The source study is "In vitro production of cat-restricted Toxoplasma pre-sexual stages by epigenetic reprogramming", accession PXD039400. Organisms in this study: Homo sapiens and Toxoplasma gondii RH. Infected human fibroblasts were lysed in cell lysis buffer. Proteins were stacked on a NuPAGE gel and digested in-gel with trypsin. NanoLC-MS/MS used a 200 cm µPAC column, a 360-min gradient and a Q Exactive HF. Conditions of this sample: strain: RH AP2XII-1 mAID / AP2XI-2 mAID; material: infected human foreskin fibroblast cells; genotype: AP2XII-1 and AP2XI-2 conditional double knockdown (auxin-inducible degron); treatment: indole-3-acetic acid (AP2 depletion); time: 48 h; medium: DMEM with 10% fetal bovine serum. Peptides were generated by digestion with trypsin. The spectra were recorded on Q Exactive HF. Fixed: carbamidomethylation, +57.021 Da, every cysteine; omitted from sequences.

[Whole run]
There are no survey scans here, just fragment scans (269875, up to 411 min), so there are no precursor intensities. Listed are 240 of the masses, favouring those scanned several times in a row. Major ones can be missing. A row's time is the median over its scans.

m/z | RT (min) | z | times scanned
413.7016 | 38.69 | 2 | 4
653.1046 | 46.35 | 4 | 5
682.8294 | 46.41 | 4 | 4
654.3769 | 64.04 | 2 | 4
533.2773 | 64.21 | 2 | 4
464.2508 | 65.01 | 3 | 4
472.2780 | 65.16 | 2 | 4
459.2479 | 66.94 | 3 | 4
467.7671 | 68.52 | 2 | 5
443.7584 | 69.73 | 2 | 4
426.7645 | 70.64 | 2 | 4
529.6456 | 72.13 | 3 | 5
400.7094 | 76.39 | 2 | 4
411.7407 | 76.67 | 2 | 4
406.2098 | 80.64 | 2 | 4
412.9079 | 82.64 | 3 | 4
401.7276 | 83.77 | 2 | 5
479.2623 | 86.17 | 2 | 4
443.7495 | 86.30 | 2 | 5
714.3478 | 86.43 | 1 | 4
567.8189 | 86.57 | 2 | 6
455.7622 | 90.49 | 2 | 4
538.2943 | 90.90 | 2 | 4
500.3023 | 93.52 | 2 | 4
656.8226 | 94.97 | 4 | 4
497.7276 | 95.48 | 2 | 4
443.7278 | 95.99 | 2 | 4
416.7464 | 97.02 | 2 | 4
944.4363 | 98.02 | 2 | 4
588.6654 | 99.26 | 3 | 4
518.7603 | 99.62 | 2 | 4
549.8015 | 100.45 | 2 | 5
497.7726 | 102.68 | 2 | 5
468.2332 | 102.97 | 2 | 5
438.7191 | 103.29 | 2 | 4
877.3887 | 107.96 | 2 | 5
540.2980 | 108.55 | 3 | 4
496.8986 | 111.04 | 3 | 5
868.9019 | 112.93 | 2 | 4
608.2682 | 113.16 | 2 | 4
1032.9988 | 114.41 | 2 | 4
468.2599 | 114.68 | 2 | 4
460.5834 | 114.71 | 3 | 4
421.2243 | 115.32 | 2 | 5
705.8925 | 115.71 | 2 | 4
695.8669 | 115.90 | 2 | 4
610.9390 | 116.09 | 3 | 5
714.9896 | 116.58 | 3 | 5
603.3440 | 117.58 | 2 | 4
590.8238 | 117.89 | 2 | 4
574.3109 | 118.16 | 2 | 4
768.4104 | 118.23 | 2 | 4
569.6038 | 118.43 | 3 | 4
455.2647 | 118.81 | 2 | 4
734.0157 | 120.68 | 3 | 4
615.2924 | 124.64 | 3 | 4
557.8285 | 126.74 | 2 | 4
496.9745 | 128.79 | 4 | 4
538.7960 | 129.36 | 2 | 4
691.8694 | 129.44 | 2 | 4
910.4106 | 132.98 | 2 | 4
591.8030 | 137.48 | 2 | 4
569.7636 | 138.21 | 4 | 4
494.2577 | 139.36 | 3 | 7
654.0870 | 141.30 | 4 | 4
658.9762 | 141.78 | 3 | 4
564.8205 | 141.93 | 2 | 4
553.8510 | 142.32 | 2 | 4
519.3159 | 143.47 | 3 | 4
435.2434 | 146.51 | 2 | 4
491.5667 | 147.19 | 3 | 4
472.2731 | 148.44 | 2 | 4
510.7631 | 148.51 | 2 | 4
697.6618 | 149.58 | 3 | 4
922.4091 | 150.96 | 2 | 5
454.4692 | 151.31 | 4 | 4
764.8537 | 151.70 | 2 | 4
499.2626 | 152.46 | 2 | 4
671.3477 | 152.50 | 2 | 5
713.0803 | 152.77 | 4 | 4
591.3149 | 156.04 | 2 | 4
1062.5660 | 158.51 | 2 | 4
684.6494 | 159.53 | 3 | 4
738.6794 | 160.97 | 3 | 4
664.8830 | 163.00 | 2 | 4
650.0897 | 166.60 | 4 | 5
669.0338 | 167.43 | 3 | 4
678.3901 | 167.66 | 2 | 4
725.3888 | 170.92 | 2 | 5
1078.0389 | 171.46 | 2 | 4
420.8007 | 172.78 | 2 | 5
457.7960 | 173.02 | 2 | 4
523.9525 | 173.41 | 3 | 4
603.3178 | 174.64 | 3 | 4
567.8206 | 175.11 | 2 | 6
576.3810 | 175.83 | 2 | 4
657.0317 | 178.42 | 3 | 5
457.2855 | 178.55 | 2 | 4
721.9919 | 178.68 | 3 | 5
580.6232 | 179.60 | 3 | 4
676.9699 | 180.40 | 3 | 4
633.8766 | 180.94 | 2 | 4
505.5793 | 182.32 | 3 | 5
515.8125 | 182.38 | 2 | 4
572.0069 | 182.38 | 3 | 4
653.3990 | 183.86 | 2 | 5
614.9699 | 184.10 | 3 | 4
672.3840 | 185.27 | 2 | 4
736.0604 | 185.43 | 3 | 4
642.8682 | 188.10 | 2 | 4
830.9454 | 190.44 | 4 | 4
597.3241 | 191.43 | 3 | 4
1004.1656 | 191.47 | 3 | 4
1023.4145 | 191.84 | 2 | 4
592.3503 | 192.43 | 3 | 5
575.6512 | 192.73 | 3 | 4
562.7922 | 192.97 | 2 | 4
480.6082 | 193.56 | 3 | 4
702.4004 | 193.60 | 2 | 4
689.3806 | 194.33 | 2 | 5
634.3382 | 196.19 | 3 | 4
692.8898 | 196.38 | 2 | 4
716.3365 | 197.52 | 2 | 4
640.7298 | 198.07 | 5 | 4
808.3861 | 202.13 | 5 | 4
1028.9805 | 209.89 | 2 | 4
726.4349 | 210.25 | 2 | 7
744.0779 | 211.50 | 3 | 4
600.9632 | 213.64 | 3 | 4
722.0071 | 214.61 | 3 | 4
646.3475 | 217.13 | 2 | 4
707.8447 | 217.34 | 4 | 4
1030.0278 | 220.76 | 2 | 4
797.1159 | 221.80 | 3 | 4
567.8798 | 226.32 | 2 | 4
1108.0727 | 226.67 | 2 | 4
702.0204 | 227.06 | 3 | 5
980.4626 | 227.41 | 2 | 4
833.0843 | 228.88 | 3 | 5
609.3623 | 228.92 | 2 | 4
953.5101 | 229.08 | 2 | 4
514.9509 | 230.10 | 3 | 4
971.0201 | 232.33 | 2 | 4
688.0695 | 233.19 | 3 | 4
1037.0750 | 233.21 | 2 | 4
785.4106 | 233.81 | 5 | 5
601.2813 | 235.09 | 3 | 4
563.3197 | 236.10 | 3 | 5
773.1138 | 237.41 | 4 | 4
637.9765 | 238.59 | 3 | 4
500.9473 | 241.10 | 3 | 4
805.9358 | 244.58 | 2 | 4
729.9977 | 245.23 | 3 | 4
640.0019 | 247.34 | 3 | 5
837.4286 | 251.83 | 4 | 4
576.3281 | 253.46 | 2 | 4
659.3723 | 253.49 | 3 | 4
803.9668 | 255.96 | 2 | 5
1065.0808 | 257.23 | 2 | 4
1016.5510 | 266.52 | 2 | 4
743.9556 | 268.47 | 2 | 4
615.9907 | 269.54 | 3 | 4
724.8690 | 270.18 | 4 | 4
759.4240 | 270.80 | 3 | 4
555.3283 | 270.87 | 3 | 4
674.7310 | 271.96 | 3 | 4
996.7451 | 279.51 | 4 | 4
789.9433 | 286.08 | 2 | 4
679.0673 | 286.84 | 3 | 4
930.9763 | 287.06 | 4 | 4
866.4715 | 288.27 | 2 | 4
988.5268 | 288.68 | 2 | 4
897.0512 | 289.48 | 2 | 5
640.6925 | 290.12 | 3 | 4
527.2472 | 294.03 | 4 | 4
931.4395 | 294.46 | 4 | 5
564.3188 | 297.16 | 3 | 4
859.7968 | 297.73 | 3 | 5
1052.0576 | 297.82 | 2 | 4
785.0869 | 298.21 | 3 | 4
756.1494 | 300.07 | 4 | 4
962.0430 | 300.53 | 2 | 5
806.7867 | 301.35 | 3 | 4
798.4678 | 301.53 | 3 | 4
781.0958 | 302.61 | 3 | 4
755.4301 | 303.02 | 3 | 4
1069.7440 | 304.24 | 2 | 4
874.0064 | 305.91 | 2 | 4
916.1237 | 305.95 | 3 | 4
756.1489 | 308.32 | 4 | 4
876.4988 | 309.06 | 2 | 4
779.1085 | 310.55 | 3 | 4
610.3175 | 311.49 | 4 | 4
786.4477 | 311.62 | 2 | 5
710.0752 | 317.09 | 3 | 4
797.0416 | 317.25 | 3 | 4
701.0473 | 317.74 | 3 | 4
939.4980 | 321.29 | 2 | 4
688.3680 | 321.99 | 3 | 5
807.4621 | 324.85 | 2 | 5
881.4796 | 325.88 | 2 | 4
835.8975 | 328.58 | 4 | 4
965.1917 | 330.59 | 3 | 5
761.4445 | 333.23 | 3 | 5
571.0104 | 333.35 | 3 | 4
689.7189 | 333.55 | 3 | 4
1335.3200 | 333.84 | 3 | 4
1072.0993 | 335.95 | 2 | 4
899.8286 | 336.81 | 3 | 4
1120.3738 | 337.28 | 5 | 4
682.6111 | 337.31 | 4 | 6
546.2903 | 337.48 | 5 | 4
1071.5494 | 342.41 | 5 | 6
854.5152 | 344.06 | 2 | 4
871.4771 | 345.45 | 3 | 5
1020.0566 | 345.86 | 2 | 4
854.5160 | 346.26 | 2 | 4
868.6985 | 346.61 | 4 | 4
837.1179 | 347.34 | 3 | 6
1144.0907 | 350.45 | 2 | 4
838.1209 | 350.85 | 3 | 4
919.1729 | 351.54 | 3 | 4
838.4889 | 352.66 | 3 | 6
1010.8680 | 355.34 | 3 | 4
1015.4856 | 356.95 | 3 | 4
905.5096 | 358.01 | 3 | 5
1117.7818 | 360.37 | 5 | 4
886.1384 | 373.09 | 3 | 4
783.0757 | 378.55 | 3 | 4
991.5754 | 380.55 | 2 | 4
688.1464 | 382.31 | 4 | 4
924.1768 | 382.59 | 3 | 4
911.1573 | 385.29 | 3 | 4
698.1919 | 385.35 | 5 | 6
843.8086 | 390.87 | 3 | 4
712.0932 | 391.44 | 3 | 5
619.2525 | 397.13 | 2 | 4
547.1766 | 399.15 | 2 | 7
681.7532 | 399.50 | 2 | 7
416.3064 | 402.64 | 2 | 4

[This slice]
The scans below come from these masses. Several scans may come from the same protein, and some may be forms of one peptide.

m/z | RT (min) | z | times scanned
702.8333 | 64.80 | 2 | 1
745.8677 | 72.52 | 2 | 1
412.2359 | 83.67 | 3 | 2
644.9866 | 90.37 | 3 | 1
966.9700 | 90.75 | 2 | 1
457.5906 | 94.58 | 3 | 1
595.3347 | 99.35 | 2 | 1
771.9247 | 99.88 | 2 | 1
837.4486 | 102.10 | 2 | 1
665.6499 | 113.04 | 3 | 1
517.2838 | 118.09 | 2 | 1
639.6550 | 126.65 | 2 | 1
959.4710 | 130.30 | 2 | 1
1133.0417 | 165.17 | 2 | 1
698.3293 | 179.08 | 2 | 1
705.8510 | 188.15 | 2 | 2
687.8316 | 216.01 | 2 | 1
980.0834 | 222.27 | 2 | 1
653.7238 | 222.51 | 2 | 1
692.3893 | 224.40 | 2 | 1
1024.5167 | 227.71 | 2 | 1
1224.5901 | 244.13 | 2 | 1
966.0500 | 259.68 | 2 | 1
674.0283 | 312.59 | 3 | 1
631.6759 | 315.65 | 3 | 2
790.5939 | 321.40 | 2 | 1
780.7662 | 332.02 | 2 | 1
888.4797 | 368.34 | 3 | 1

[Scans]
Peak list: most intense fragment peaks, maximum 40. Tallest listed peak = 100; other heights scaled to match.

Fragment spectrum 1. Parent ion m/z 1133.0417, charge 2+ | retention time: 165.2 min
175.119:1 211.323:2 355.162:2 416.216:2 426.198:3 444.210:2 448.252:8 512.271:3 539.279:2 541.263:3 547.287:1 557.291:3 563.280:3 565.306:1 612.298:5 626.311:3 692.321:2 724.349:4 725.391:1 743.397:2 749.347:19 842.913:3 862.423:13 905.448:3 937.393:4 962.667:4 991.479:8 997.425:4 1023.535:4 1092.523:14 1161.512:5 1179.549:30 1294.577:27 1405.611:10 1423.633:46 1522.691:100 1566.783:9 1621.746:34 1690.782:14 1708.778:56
Call: SEVGALSVVEDSTEIGEDSSVR
Certainty: 99%
What each peak is:
y1	175.12
y4	448.25
y5	563.28
y6	692.32
y7	749.35
y8	862.42
y9	991.48
y10	1092.52
y11	1179.55
y12	1294.58
y13	1423.63
y14	1522.69
y15	1621.75
y16	1708.78
b5	444.21
b6	557.29
b8	743.40
y13-H2O	1405.61
y16-H2O	1690.78
b4-H2O	355.16
b5-H2O	426.20
b6-H2O	539.28
b7-H2O	626.31
b8-H2O	725.39
a5	416.22

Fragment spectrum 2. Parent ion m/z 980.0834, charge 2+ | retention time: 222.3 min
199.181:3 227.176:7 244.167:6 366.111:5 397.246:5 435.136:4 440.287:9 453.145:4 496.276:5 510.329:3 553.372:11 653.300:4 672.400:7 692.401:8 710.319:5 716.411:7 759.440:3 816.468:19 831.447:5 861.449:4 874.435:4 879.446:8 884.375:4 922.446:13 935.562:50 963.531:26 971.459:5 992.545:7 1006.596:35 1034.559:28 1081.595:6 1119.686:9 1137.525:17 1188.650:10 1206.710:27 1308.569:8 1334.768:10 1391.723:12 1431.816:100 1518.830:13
Call: ILLTSPGASIAPAVDLPVPK
Certainty: 99%
What each peak is:
y2	244.17
y4	440.29
y5	553.37
y9	935.56
y10	1006.60
y11	1119.69
y12	1206.71
y14	1334.77
y15	1431.82
y15^2	716.41
b2	227.18
b5-H2O	510.33
a2	199.18
int(PAVDL)	496.28

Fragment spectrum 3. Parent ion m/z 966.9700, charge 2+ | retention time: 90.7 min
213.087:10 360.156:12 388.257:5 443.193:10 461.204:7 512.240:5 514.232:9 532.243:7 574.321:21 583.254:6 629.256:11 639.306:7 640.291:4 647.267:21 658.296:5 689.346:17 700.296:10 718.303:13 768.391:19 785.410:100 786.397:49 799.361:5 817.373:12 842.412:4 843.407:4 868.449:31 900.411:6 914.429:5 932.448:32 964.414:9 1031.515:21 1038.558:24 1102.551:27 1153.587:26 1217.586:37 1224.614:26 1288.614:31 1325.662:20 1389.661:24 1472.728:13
Call: IAPDFTADAVM(ox)PNGEIQK
Certainty: 90%
What each peak is:
y3	388.26
y5	574.32
y7	785.41
y8	932.45
y9	1031.52
y10	1102.55
y11	1217.59
y12	1288.61
y13	1389.66
y7-NH3	768.39
y8-CH4SO	868.45
y8-H2O	914.43
y10-CH4SO	1038.56
y11-CH4SO	1153.59
y12-CH4SO	1224.61
y13-CH4SO	1325.66
y14-CH4SO	1472.73
y15-H2O^2	817.37
int(PD)	213.09
int(PDF)	360.16
int(PDFT)	461.20
int(PNGEIQ)	639.31
int(PDFTAD)	647.27

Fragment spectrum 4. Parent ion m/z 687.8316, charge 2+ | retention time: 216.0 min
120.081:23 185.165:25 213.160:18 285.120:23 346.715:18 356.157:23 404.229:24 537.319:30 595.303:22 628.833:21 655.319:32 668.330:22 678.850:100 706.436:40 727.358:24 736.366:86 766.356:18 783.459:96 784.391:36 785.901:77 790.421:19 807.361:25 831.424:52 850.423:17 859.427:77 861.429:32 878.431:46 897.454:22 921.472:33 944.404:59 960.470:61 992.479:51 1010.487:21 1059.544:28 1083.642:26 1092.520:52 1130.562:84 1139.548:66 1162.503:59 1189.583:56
Call: LVAFCEWLAHE
Certainty: 99%
What each peak is:
y2	285.12
y3	356.16
y5	655.32
y7	944.40
y9	1162.50
b2	213.16
y6-H2O	766.36
a2	185.17
Imm-F	120.08

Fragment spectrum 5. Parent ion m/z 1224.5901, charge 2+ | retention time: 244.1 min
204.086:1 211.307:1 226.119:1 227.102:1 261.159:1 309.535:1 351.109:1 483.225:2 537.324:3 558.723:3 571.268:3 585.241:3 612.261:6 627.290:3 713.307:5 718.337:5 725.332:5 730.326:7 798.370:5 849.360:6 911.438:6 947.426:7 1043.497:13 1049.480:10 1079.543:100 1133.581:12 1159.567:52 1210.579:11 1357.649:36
Call: unassigned

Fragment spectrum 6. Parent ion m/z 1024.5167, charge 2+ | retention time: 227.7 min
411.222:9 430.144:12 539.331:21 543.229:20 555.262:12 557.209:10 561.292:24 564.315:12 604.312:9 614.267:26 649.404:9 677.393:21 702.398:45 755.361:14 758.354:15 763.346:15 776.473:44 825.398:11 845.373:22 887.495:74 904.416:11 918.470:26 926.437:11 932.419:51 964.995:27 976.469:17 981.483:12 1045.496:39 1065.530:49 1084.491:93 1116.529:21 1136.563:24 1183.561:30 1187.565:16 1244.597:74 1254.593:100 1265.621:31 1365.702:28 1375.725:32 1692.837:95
Call: GLPALENVAVSSFSDGLDEK
Certainty: 90%
What each peak is:
y5	561.29
y7	763.35
y10	1084.49
y11	1183.56
y12	1254.59
y16-NH3	1692.84

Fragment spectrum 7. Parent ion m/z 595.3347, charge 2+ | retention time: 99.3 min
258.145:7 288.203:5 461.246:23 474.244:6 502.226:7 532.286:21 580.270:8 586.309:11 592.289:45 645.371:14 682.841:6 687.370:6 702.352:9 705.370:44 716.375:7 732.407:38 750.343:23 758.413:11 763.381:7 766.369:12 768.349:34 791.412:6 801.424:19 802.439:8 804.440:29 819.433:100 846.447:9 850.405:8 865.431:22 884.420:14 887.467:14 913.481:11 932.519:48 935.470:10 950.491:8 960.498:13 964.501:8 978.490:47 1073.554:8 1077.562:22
Call: SGILSSIAANTR
Certainty: 99%
What each peak is:
y4	461.25
y5	532.29
y6	645.37
y7	732.41
y8	819.43
y9	932.52
b3	258.15
y8-H2O	801.42
Likely also present: ALEHETSPIVIMATNR, charge 3, m/z 594.65; its peaks: b5 580.27, y5 592.29, y6 705.37, y7 804.44, b9 978.49, b10 1077.56

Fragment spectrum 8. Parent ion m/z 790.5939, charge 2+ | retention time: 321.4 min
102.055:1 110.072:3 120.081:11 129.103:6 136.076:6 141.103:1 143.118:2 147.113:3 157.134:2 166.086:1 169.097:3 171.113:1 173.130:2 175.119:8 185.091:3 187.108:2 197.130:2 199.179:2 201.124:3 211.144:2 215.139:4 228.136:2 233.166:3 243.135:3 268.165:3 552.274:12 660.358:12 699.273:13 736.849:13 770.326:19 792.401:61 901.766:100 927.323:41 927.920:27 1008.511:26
Call: no reliable match

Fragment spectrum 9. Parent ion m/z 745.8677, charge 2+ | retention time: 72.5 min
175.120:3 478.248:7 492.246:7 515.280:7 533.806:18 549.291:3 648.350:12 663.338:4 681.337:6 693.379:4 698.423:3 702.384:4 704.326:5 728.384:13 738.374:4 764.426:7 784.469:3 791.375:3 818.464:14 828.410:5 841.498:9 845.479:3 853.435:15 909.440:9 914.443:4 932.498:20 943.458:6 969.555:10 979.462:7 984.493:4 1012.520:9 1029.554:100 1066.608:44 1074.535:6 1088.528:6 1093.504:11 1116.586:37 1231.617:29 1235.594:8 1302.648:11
Call: STADSPNGLCLVTR
Certainty: 99%
What each peak is:
y1	175.12
y5	648.35
y7	818.46
y8	932.50
y9	1029.55
y9^2	515.28
y10	1116.59
y11	1231.62
y12	1302.65
y9-NH3	1012.52

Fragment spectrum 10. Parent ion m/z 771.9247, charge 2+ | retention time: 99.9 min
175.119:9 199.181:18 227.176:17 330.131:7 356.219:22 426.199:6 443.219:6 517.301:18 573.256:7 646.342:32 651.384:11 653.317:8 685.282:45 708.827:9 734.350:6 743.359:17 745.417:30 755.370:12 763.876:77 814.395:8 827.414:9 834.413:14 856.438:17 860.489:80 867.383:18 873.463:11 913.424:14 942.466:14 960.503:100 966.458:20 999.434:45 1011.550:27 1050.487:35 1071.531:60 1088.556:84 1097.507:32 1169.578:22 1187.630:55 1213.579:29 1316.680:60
Call: LLEVQSQVEELQK
Certainty: 99%
What each peak is:
y4	517.30
y5	646.34
y6	745.42
y7	873.46
y8	960.50
y9	1088.56
y10	1187.63
y11	1316.68
b2	227.18
b3	356.22
y7-NH3	856.44
y9-NH3	1071.53
a2	199.18

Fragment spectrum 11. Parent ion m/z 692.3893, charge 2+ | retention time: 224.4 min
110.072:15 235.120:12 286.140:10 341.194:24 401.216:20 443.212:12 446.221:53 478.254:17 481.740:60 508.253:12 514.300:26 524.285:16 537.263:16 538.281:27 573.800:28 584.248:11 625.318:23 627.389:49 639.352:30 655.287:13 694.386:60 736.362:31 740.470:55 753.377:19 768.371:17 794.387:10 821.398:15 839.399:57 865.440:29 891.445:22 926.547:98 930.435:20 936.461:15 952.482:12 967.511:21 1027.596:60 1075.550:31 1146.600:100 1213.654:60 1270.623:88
Call: GIDATWILLPER
Certainty: 99%
What each peak is:
y3	401.22
y4	514.30
y5	627.39
y6	740.47
y7	926.55
y8	1027.60
y10	1213.65
b3	286.14

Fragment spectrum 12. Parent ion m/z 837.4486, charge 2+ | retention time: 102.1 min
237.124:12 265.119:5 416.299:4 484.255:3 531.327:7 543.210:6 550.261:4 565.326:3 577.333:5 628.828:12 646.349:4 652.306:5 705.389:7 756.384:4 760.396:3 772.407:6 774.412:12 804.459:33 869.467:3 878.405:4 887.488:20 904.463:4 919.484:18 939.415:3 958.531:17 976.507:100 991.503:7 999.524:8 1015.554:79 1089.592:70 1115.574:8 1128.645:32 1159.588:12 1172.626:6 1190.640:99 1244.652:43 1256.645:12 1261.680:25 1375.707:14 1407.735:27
Call: ALNNATLGDVQTSLTR
Certainty: 99%
What each peak is:
y5	577.33
y6	705.39
y7	804.46
y8	919.48
y9	976.51
y10	1089.59
y11	1190.64
y12	1261.68
y13	1375.71
b5	484.26
y11-H2O	1172.63
y12-NH3	1244.65
Likely also present: TYYDIGALQDDRLK, charge 2, m/z 835.93; its peaks: b2 265.12, y3 416.30, y4 531.33, b4 543.21, y5 646.35, y6 774.41, y8 958.53, y9 1015.55, y10 1128.65

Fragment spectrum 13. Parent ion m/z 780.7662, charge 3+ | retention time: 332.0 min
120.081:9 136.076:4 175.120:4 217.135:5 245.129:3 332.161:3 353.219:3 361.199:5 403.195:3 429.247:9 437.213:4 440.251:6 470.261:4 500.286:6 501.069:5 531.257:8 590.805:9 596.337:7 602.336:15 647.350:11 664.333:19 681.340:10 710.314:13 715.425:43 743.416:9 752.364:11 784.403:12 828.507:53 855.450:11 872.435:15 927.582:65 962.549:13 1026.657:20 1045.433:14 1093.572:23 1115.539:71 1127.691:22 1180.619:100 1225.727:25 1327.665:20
Call: KPVN(deam)GVFEQDPTVVLLQLWR at M+1
Certainty: 90%
What each peak is:
y1	175.12
y2	361.20
y4	602.34
y5	715.43
y6	828.51
y7	927.58
y8	1026.66
y9	1127.69
b4	440.25
b6	596.34
b7	743.42
b8	872.44
b10	1115.54
Imm-F	120.08

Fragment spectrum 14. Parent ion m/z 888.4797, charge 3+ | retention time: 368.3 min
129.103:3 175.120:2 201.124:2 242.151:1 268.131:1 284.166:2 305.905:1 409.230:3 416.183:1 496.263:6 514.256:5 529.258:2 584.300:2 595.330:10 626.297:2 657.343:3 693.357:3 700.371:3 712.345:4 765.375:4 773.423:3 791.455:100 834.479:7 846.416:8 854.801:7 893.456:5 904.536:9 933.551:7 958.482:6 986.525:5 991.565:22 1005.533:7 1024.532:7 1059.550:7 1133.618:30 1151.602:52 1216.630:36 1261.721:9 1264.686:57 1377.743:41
Call: TSLQTGEQLVTQILCSLPVVSPHR
Certainty: 90%
What each peak is:
y1	175.12
y3	409.23
y4	496.26
y5	595.33
y7	791.46
y8	904.54
y9	991.57
y10	1151.60
y11	1264.69
y23^3	854.80
b9	958.48
b3-H2O	284.17
b5-NH3	514.26
int(SL)	201.12
int(LQ)	242.15

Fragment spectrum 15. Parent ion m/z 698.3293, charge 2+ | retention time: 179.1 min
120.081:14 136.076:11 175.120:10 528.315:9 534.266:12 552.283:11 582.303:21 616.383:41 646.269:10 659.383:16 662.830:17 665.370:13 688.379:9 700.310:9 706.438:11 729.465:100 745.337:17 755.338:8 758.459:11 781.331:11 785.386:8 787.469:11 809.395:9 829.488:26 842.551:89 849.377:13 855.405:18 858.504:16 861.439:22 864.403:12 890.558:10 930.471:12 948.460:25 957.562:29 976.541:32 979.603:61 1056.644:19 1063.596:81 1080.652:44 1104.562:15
Call: GNFESPFHFWK
Certainty: 60%
Competing matches: RCRNAGEFETR, probability 5%
Different peptides fit this precursor.
What each peak is (best match):
y6	861.44
y7	948.46
y7-H2O	930.47
Imm-F	120.08

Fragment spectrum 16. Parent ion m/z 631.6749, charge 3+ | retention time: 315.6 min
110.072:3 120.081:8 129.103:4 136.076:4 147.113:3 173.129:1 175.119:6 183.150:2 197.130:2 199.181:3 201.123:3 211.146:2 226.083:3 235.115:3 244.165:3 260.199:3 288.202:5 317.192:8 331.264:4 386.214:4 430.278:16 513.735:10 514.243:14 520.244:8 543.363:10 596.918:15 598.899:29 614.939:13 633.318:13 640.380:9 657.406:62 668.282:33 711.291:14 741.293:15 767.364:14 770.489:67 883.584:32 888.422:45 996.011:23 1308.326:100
Call: ENPPSEGAEVLLNLLAAR
Certainty: 90%
What each peak is:
y1	175.12
y3	317.19
y4	430.28
y5	543.36
y6	657.41
y7	770.49
y8	883.58
b7	711.29
y6-NH3	640.38
b2-H2O	226.08

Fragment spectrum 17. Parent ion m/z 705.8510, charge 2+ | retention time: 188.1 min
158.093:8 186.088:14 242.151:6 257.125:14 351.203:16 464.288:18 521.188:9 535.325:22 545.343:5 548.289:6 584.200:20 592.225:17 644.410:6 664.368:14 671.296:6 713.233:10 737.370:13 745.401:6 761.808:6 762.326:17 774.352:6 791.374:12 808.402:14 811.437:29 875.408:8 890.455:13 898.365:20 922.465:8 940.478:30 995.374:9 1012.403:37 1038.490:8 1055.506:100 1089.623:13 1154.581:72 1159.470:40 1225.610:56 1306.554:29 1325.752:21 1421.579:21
Call: NAAVDEFEALGFK
Certainty: 99%
What each peak is:
y3	351.20
y4	464.29
y5	535.33
y6	664.37
y7	811.44
y8	940.48
y9	1055.51
y10	1154.58
y11	1225.61
b2	186.09
b3	257.13
y8-H2O	922.47
a2	158.09
int(AAV)	242.15
int(DEFE)	521.19

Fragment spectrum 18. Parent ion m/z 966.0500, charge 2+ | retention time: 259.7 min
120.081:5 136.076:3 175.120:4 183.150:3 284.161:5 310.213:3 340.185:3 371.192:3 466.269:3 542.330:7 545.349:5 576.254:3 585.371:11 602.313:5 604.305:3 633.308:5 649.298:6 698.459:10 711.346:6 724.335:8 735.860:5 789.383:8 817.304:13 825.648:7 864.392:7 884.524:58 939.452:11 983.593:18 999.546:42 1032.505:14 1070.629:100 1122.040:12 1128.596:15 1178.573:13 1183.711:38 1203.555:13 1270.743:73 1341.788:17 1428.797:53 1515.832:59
Call: LSTLSSASLSVGELPSLLR at M+1
Certainty: 99%
What each peak is:
y1	175.12
y5	585.37
y6	698.46
y8	884.52
y9	983.59
y10	1070.63
y11	1183.71
y12	1270.74
y13	1341.79
y15	1515.83
b3-H2O	284.16

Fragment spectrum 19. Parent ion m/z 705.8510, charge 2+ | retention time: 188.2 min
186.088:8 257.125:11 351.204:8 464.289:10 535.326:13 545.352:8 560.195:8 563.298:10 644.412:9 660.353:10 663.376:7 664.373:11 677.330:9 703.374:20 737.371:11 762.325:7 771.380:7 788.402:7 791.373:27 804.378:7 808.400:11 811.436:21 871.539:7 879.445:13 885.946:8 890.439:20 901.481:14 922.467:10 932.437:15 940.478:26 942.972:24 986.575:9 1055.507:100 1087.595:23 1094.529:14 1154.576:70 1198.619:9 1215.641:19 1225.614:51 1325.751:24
Same precursor as scan 17 and at about the same time. The peaks in common include scan 17's y4, y5, y6, y7, y8, y9, y10 and y11.
Call: NAAVDEFEALGFK
Certainty: 99%
What each peak is:
y3	351.20
y4	464.29
y5	535.33
y6	664.37
y7	811.44
y8	940.48
y9	1055.51
y10	1154.58
y11	1225.61
b2	186.09
b3	257.13
y8-H2O	922.47

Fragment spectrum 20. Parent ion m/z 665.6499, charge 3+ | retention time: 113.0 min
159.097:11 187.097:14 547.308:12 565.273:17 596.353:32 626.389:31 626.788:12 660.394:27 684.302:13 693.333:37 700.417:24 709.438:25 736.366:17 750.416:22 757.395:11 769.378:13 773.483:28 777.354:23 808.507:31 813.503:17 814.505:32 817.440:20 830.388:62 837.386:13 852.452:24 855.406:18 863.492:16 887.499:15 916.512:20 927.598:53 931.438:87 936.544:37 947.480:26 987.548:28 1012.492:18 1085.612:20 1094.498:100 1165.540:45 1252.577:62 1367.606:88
Call: VWGVSVDSAYTHQAW(diox)TR
Certainty: 85%
What each peak is:
y4	565.27
y5	693.33
y7	931.44
y8	1094.50
y10	1252.58
y10^2	626.79
y11	1367.61
y11^2	684.30
y13^2	777.35
y15^2	855.41
b11	1165.54

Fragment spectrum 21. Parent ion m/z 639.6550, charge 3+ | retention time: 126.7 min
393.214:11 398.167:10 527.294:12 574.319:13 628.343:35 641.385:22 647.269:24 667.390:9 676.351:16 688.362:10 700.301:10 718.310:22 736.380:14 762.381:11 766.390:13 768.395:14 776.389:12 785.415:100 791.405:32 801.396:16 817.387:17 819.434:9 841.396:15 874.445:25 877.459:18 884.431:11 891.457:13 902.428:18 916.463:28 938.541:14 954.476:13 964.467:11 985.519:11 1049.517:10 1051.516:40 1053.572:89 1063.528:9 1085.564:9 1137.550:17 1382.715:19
Relative to scan 3, this peptide measures about 15.98 Da lighter. The peaks in common include that scan's y5 and y7. Moved by the same mass: scan 3's y8 to 916.46.
Call: IAPDFTADAVMPNGEIQK
Certainty: 90%
What each peak is:
y5	574.32
y6	688.36
y7	785.42
y7^2	393.21
y8	916.46
b9	902.43
y7-NH3	768.40
int(PNGE)	398.17
int(PDFTAD)	647.27

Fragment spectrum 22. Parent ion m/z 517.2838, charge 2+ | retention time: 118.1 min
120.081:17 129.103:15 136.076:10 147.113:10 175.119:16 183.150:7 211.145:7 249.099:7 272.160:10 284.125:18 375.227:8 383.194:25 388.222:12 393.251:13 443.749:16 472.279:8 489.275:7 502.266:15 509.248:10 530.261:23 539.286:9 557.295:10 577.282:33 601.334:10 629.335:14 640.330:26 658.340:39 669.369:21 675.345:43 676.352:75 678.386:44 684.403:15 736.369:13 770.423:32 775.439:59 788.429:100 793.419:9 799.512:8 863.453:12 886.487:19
Call: FPLVSDLDK
Certainty: 99%
What each peak is:
y1	147.11
y3	375.23
y5	577.28
y6	676.35
y8	886.49
y8^2	443.75
y1-H2O	129.10
y6-H2O	658.34
Imm-F	120.08
Likely also present: DAIKETLPGEVFVK, charge 3, m/z 515.96; its peaks: y3 393.25, b5 557.30, y6 678.39, y7 775.44

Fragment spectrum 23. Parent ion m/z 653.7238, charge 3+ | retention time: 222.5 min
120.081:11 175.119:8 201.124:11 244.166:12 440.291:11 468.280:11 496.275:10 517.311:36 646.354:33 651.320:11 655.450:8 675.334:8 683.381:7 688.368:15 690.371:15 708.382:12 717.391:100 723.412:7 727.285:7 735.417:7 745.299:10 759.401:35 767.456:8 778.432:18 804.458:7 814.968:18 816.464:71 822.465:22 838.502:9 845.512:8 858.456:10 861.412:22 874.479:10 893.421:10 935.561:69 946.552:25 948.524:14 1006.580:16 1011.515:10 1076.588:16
Same neutral mass as scan 2, in a different charge state and at about the same time. The peaks in common include scan 2's y2, y4, y9 and y10.
Call: ILLTSPGASIAPAVDLPVPK
Certainty: 90%
What each peak is:
y2	244.17
y4	440.29
y7	767.46
y8	838.50
y9	935.56
y9^2	468.28
y10	1006.58
b9-H2O	822.47
int(PAVDL)	496.28

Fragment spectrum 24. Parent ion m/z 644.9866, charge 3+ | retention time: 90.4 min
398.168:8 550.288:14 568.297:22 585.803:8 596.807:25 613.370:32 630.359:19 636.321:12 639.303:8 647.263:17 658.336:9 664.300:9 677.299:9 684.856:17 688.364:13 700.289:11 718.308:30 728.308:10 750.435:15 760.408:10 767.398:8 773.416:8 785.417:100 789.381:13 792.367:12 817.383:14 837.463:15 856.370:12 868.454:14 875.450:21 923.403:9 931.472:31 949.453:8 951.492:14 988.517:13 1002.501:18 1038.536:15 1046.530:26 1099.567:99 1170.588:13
Call: IAPDFTADAVM(ox)PNGEIQK
Certainty: 60%
What each peak is:
y6	688.36
y7	785.42
y7-H2O	767.40
y8-CH4SO	868.45
y15-H2O^2	817.38
precursor-NH3^3	639.30

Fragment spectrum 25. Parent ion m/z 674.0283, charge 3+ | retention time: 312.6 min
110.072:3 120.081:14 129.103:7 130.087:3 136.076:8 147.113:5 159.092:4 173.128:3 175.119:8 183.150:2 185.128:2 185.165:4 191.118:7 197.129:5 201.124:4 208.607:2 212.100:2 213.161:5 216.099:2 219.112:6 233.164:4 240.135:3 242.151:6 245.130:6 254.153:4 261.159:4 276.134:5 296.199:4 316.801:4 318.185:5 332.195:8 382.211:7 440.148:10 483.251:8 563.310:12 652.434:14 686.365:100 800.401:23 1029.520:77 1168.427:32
Call: AFLFQLASLGATNPEVWR
Certainty: 90%
What each peak is:
y1	175.12
y5	686.37
y6	800.40
y9	1029.52
b2	219.11
b3	332.20
a2	191.12
int(SL-CO)	173.13
int(LA)	185.13
int(SL)	201.12
int(TN)	216.10
int(FL-CO)	233.16
int(QL)	242.15
int(FL)	261.16
int(FQ)	276.13
Imm-F	120.08
Imm-W	159.09

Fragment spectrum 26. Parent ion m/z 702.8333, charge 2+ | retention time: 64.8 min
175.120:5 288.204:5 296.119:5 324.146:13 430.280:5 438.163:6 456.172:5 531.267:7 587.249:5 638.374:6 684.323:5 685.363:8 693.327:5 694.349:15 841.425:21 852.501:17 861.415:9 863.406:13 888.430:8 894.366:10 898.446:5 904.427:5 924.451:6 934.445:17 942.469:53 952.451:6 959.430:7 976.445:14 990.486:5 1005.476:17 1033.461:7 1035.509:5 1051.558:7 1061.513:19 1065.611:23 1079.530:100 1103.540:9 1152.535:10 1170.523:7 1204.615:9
Call: SYFAACQSVVDR at M+2
Certainty: 90%
What each peak is:
y1	175.12
y7	863.41
y8	934.45
y9	1005.48
y6-H2O	685.36

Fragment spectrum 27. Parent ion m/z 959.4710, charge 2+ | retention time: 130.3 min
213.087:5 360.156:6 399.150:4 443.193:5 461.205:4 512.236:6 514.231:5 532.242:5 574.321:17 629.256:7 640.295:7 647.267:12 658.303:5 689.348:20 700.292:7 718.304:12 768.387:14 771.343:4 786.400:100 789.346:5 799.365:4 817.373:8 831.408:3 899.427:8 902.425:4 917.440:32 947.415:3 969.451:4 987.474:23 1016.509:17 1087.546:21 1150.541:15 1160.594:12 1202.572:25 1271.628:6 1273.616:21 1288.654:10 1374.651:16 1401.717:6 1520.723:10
Relative to scan 21, the neutral mass is about 0.98 Da heavier. The peaks in common include scan 21's b9 and y5. Moved by the same mass: that scan's y6 to 689.35, y7 to 786.40, y8 to 917.44.
Call: IAPDFTADAVMPN(deam)GEIQK
Certainty: 99%
What each peak is:
y5	574.32
y6	689.35
y7	786.40
y8	917.44
y9	1016.51
y10	1087.55
y11	1202.57
y12	1273.62
y13	1374.65
b9	902.43
y7-H2O	768.39
y8-H2O	899.43
int(PD)	213.09
int(PDF)	360.16
int(PN(deam)GE)	399.15
int(VMPN(deam))	443.19
int(PDFT)	461.21
int(PN(deam)GEI)	512.24
int(PDFTA)	532.24
int(PN(deam)GEIQ)	640.30
int(PDFTAD)	647.27

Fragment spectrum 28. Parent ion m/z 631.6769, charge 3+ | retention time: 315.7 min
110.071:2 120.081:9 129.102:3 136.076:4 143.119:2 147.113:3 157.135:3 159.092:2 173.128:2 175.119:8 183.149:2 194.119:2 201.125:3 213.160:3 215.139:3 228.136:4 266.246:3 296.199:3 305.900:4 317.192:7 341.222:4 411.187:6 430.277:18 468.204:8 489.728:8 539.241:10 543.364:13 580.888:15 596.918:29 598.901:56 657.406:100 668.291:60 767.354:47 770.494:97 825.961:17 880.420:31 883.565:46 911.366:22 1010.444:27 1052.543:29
The same precursor as scan 16 and at about the same time. Recurring here: scan 16's y1, y3, y4, y5, y6, y7 and y8.
Call: ENPPSEGAEVLLNLLAAR
Certainty: 90%
What each peak is:
y1	175.12
y3	317.19
y4	430.28
y5	543.36
y6	657.41
y7	770.49
y8	883.57
b9	911.37
b10	1010.44
int(VL)	213.16
int(LN)	228.14
int(PPSE)	411.19

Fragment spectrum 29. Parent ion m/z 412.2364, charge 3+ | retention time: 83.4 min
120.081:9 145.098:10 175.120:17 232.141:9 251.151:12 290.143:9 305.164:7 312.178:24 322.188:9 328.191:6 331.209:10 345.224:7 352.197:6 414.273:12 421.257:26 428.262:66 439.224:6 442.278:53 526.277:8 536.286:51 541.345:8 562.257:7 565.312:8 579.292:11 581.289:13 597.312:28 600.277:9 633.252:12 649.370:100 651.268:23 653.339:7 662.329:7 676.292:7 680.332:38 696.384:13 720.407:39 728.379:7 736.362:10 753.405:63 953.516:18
Call: HLTVNDLPLGR
Certainty: 99%
What each peak is:
y1	175.12
y2	232.14
y3	345.22
y4	442.28
b2	251.15
b3	352.20
b5	565.31
b6	680.33
b6-H2O	662.33
Likely also present: VALSIGVAVDHR, charge 3, m/z 412.91; its peaks: y2 312.18, y4 526.28, y5 597.31, y6 696.38, y7 753.41, y9 953.52

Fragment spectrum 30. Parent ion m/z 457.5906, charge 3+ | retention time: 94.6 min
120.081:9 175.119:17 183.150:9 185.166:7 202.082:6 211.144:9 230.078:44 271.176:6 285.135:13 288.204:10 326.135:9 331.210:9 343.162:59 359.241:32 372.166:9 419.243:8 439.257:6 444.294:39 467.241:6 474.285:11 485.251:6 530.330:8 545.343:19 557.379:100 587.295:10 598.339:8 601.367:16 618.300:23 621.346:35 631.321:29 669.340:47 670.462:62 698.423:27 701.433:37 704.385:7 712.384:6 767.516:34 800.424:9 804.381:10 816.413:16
Call: FHSLLNNSVALR
Certainty: 99%
What each peak is:
y1	175.12
y2	288.20
y3	359.24
y5	545.34
b2	285.14
b3	372.17
b4	485.25
b5	598.34
b6	712.38
y2-NH3	271.18
b4-H2O	467.24
Imm-F	120.08

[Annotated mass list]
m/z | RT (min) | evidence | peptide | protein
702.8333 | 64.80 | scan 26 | SYFAACQSVVDR at M+2 | Putative eukaryotic initiation factor-2B, epsilon subunit (A0A125YIS6)
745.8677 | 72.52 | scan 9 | STADSPNGLCLVTR | Peroxiredoxin 3 (A0A0F7V1V9)
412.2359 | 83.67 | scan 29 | HLTVNDLPLGR | Peroxiredoxin 3 (A0A0F7V1V9)
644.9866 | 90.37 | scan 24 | IAPDFTADAVM(ox)PNGEIQK (uncertain) | Peroxiredoxin 3 (A0A0F7V1V9), if the peptide is right
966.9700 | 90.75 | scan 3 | IAPDFTADAVM(ox)PNGEIQK | Peroxiredoxin 3 (A0A0F7V1V9)
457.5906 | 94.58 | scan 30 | FHSLLNNSVALR | Peroxiredoxin 3 (A0A0F7V1V9)
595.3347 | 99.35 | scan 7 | SGILSSIAANTR | phosphatidylserine decarboxylase (V5BMG0)
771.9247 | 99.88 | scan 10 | LLEVQSQVEELQK | HOOK3
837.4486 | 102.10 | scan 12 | ALNNATLGDVQTSLTR | phosphatidylserine decarboxylase (V5BMG0)
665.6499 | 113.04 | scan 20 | VWGVSVDSAYTHQAW(diox)TR | Peroxiredoxin 3 (A0A0F7V1V9)
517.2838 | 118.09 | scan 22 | FPLVSDLDK | Peroxiredoxin 3 (A0A0F7V1V9)
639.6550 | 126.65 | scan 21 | IAPDFTADAVMPNGEIQK | Peroxiredoxin 3 (A0A0F7V1V9)
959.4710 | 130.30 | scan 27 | IAPDFTADAVMPN(deam)GEIQK | Peroxiredoxin 3 (A0A0F7V1V9)
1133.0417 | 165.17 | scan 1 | SEVGALSVVEDSTEIGEDSSVR | Putative eukaryotic initiation factor-2B, epsilon subunit (A0A125YIS6)
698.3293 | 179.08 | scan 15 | GNFESPFHFWK (uncertain) | phosphatidylserine decarboxylase (V5BMG0), if the peptide is right
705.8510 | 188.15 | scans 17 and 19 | NAAVDEFEALGFK | Peroxiredoxin 3 (A0A0F7V1V9)
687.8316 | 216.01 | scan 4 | LVAFCEWLAHE | Putative eukaryotic initiation factor-2B, epsilon subunit (A0A125YIS6)
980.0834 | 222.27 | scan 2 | ILLTSPGASIAPAVDLPVPK | Putative eukaryotic initiation factor-2B, epsilon subunit (A0A125YIS6)
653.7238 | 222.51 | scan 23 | ILLTSPGASIAPAVDLPVPK | Putative eukaryotic initiation factor-2B, epsilon subunit (A0A125YIS6)
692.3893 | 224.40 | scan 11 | GIDATWILLPER | phosphatidylserine decarboxylase (V5BMG0)
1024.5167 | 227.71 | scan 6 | GLPALENVAVSSFSDGLDEK | Putative eukaryotic initiation factor-2B, epsilon subunit (A0A125YIS6)
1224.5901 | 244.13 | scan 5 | no label | -
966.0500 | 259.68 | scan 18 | LSTLSSASLSVGELPSLLR at M+1 | Putative eukaryotic initiation factor-2B, epsilon subunit (A0A125YIS6)
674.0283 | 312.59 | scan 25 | AFLFQLASLGATNPEVWR | Putative eukaryotic initiation factor-2B, epsilon subunit (A0A125YIS6)
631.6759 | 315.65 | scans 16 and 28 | ENPPSEGAEVLLNLLAAR | phosphatidylserine decarboxylase (V5BMG0)
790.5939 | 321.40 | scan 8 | no label | -
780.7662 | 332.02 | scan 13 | KPVN(deam)GVFEQDPTVVLLQLWR at M+1 | phosphatidylserine decarboxylase (V5BMG0)
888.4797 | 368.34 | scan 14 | TSLQTGEQLVTQILCSLPVVSPHR | Putative eukaryotic initiation factor-2B, epsilon subunit (A0A125YIS6)

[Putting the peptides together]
- Scans 1, 2, 4, 6, 14, 18, 23, 25 and 26: 8 peptides of Putative eukaryotic initiation factor-2B, epsilon subunit (BN1205_020170, A0A125YIS6, Toxoplasma gondii). These scans cover residues 101-119, 261-284, 407-418, 456-477, 598-617, 644-663, 713-730 and 848-858 of its 858 residues.
- Scans 3, 9, 17, 19, 20, 21, 22, 27, 29 and 30: 7 peptides of Peroxiredoxin 3 (BN1205_025170, A0A0F7V1V9, Toxoplasma gondii). These scans cover residues 77-108, 142-171, 184-192, 198-209 and 222-232 of its 283 residues. Scan 24 may belong here too.
- Scans 7, 11, 12, 13, 16 and 28: 5 peptides of phosphatidylserine decarboxylase (BN1205_017140, V5BMG0, Toxoplasma gondii). These scans cover residues 91-106, 342-379, 411-422 and 885-896 of its 968 residues. Scan 15 may belong here too.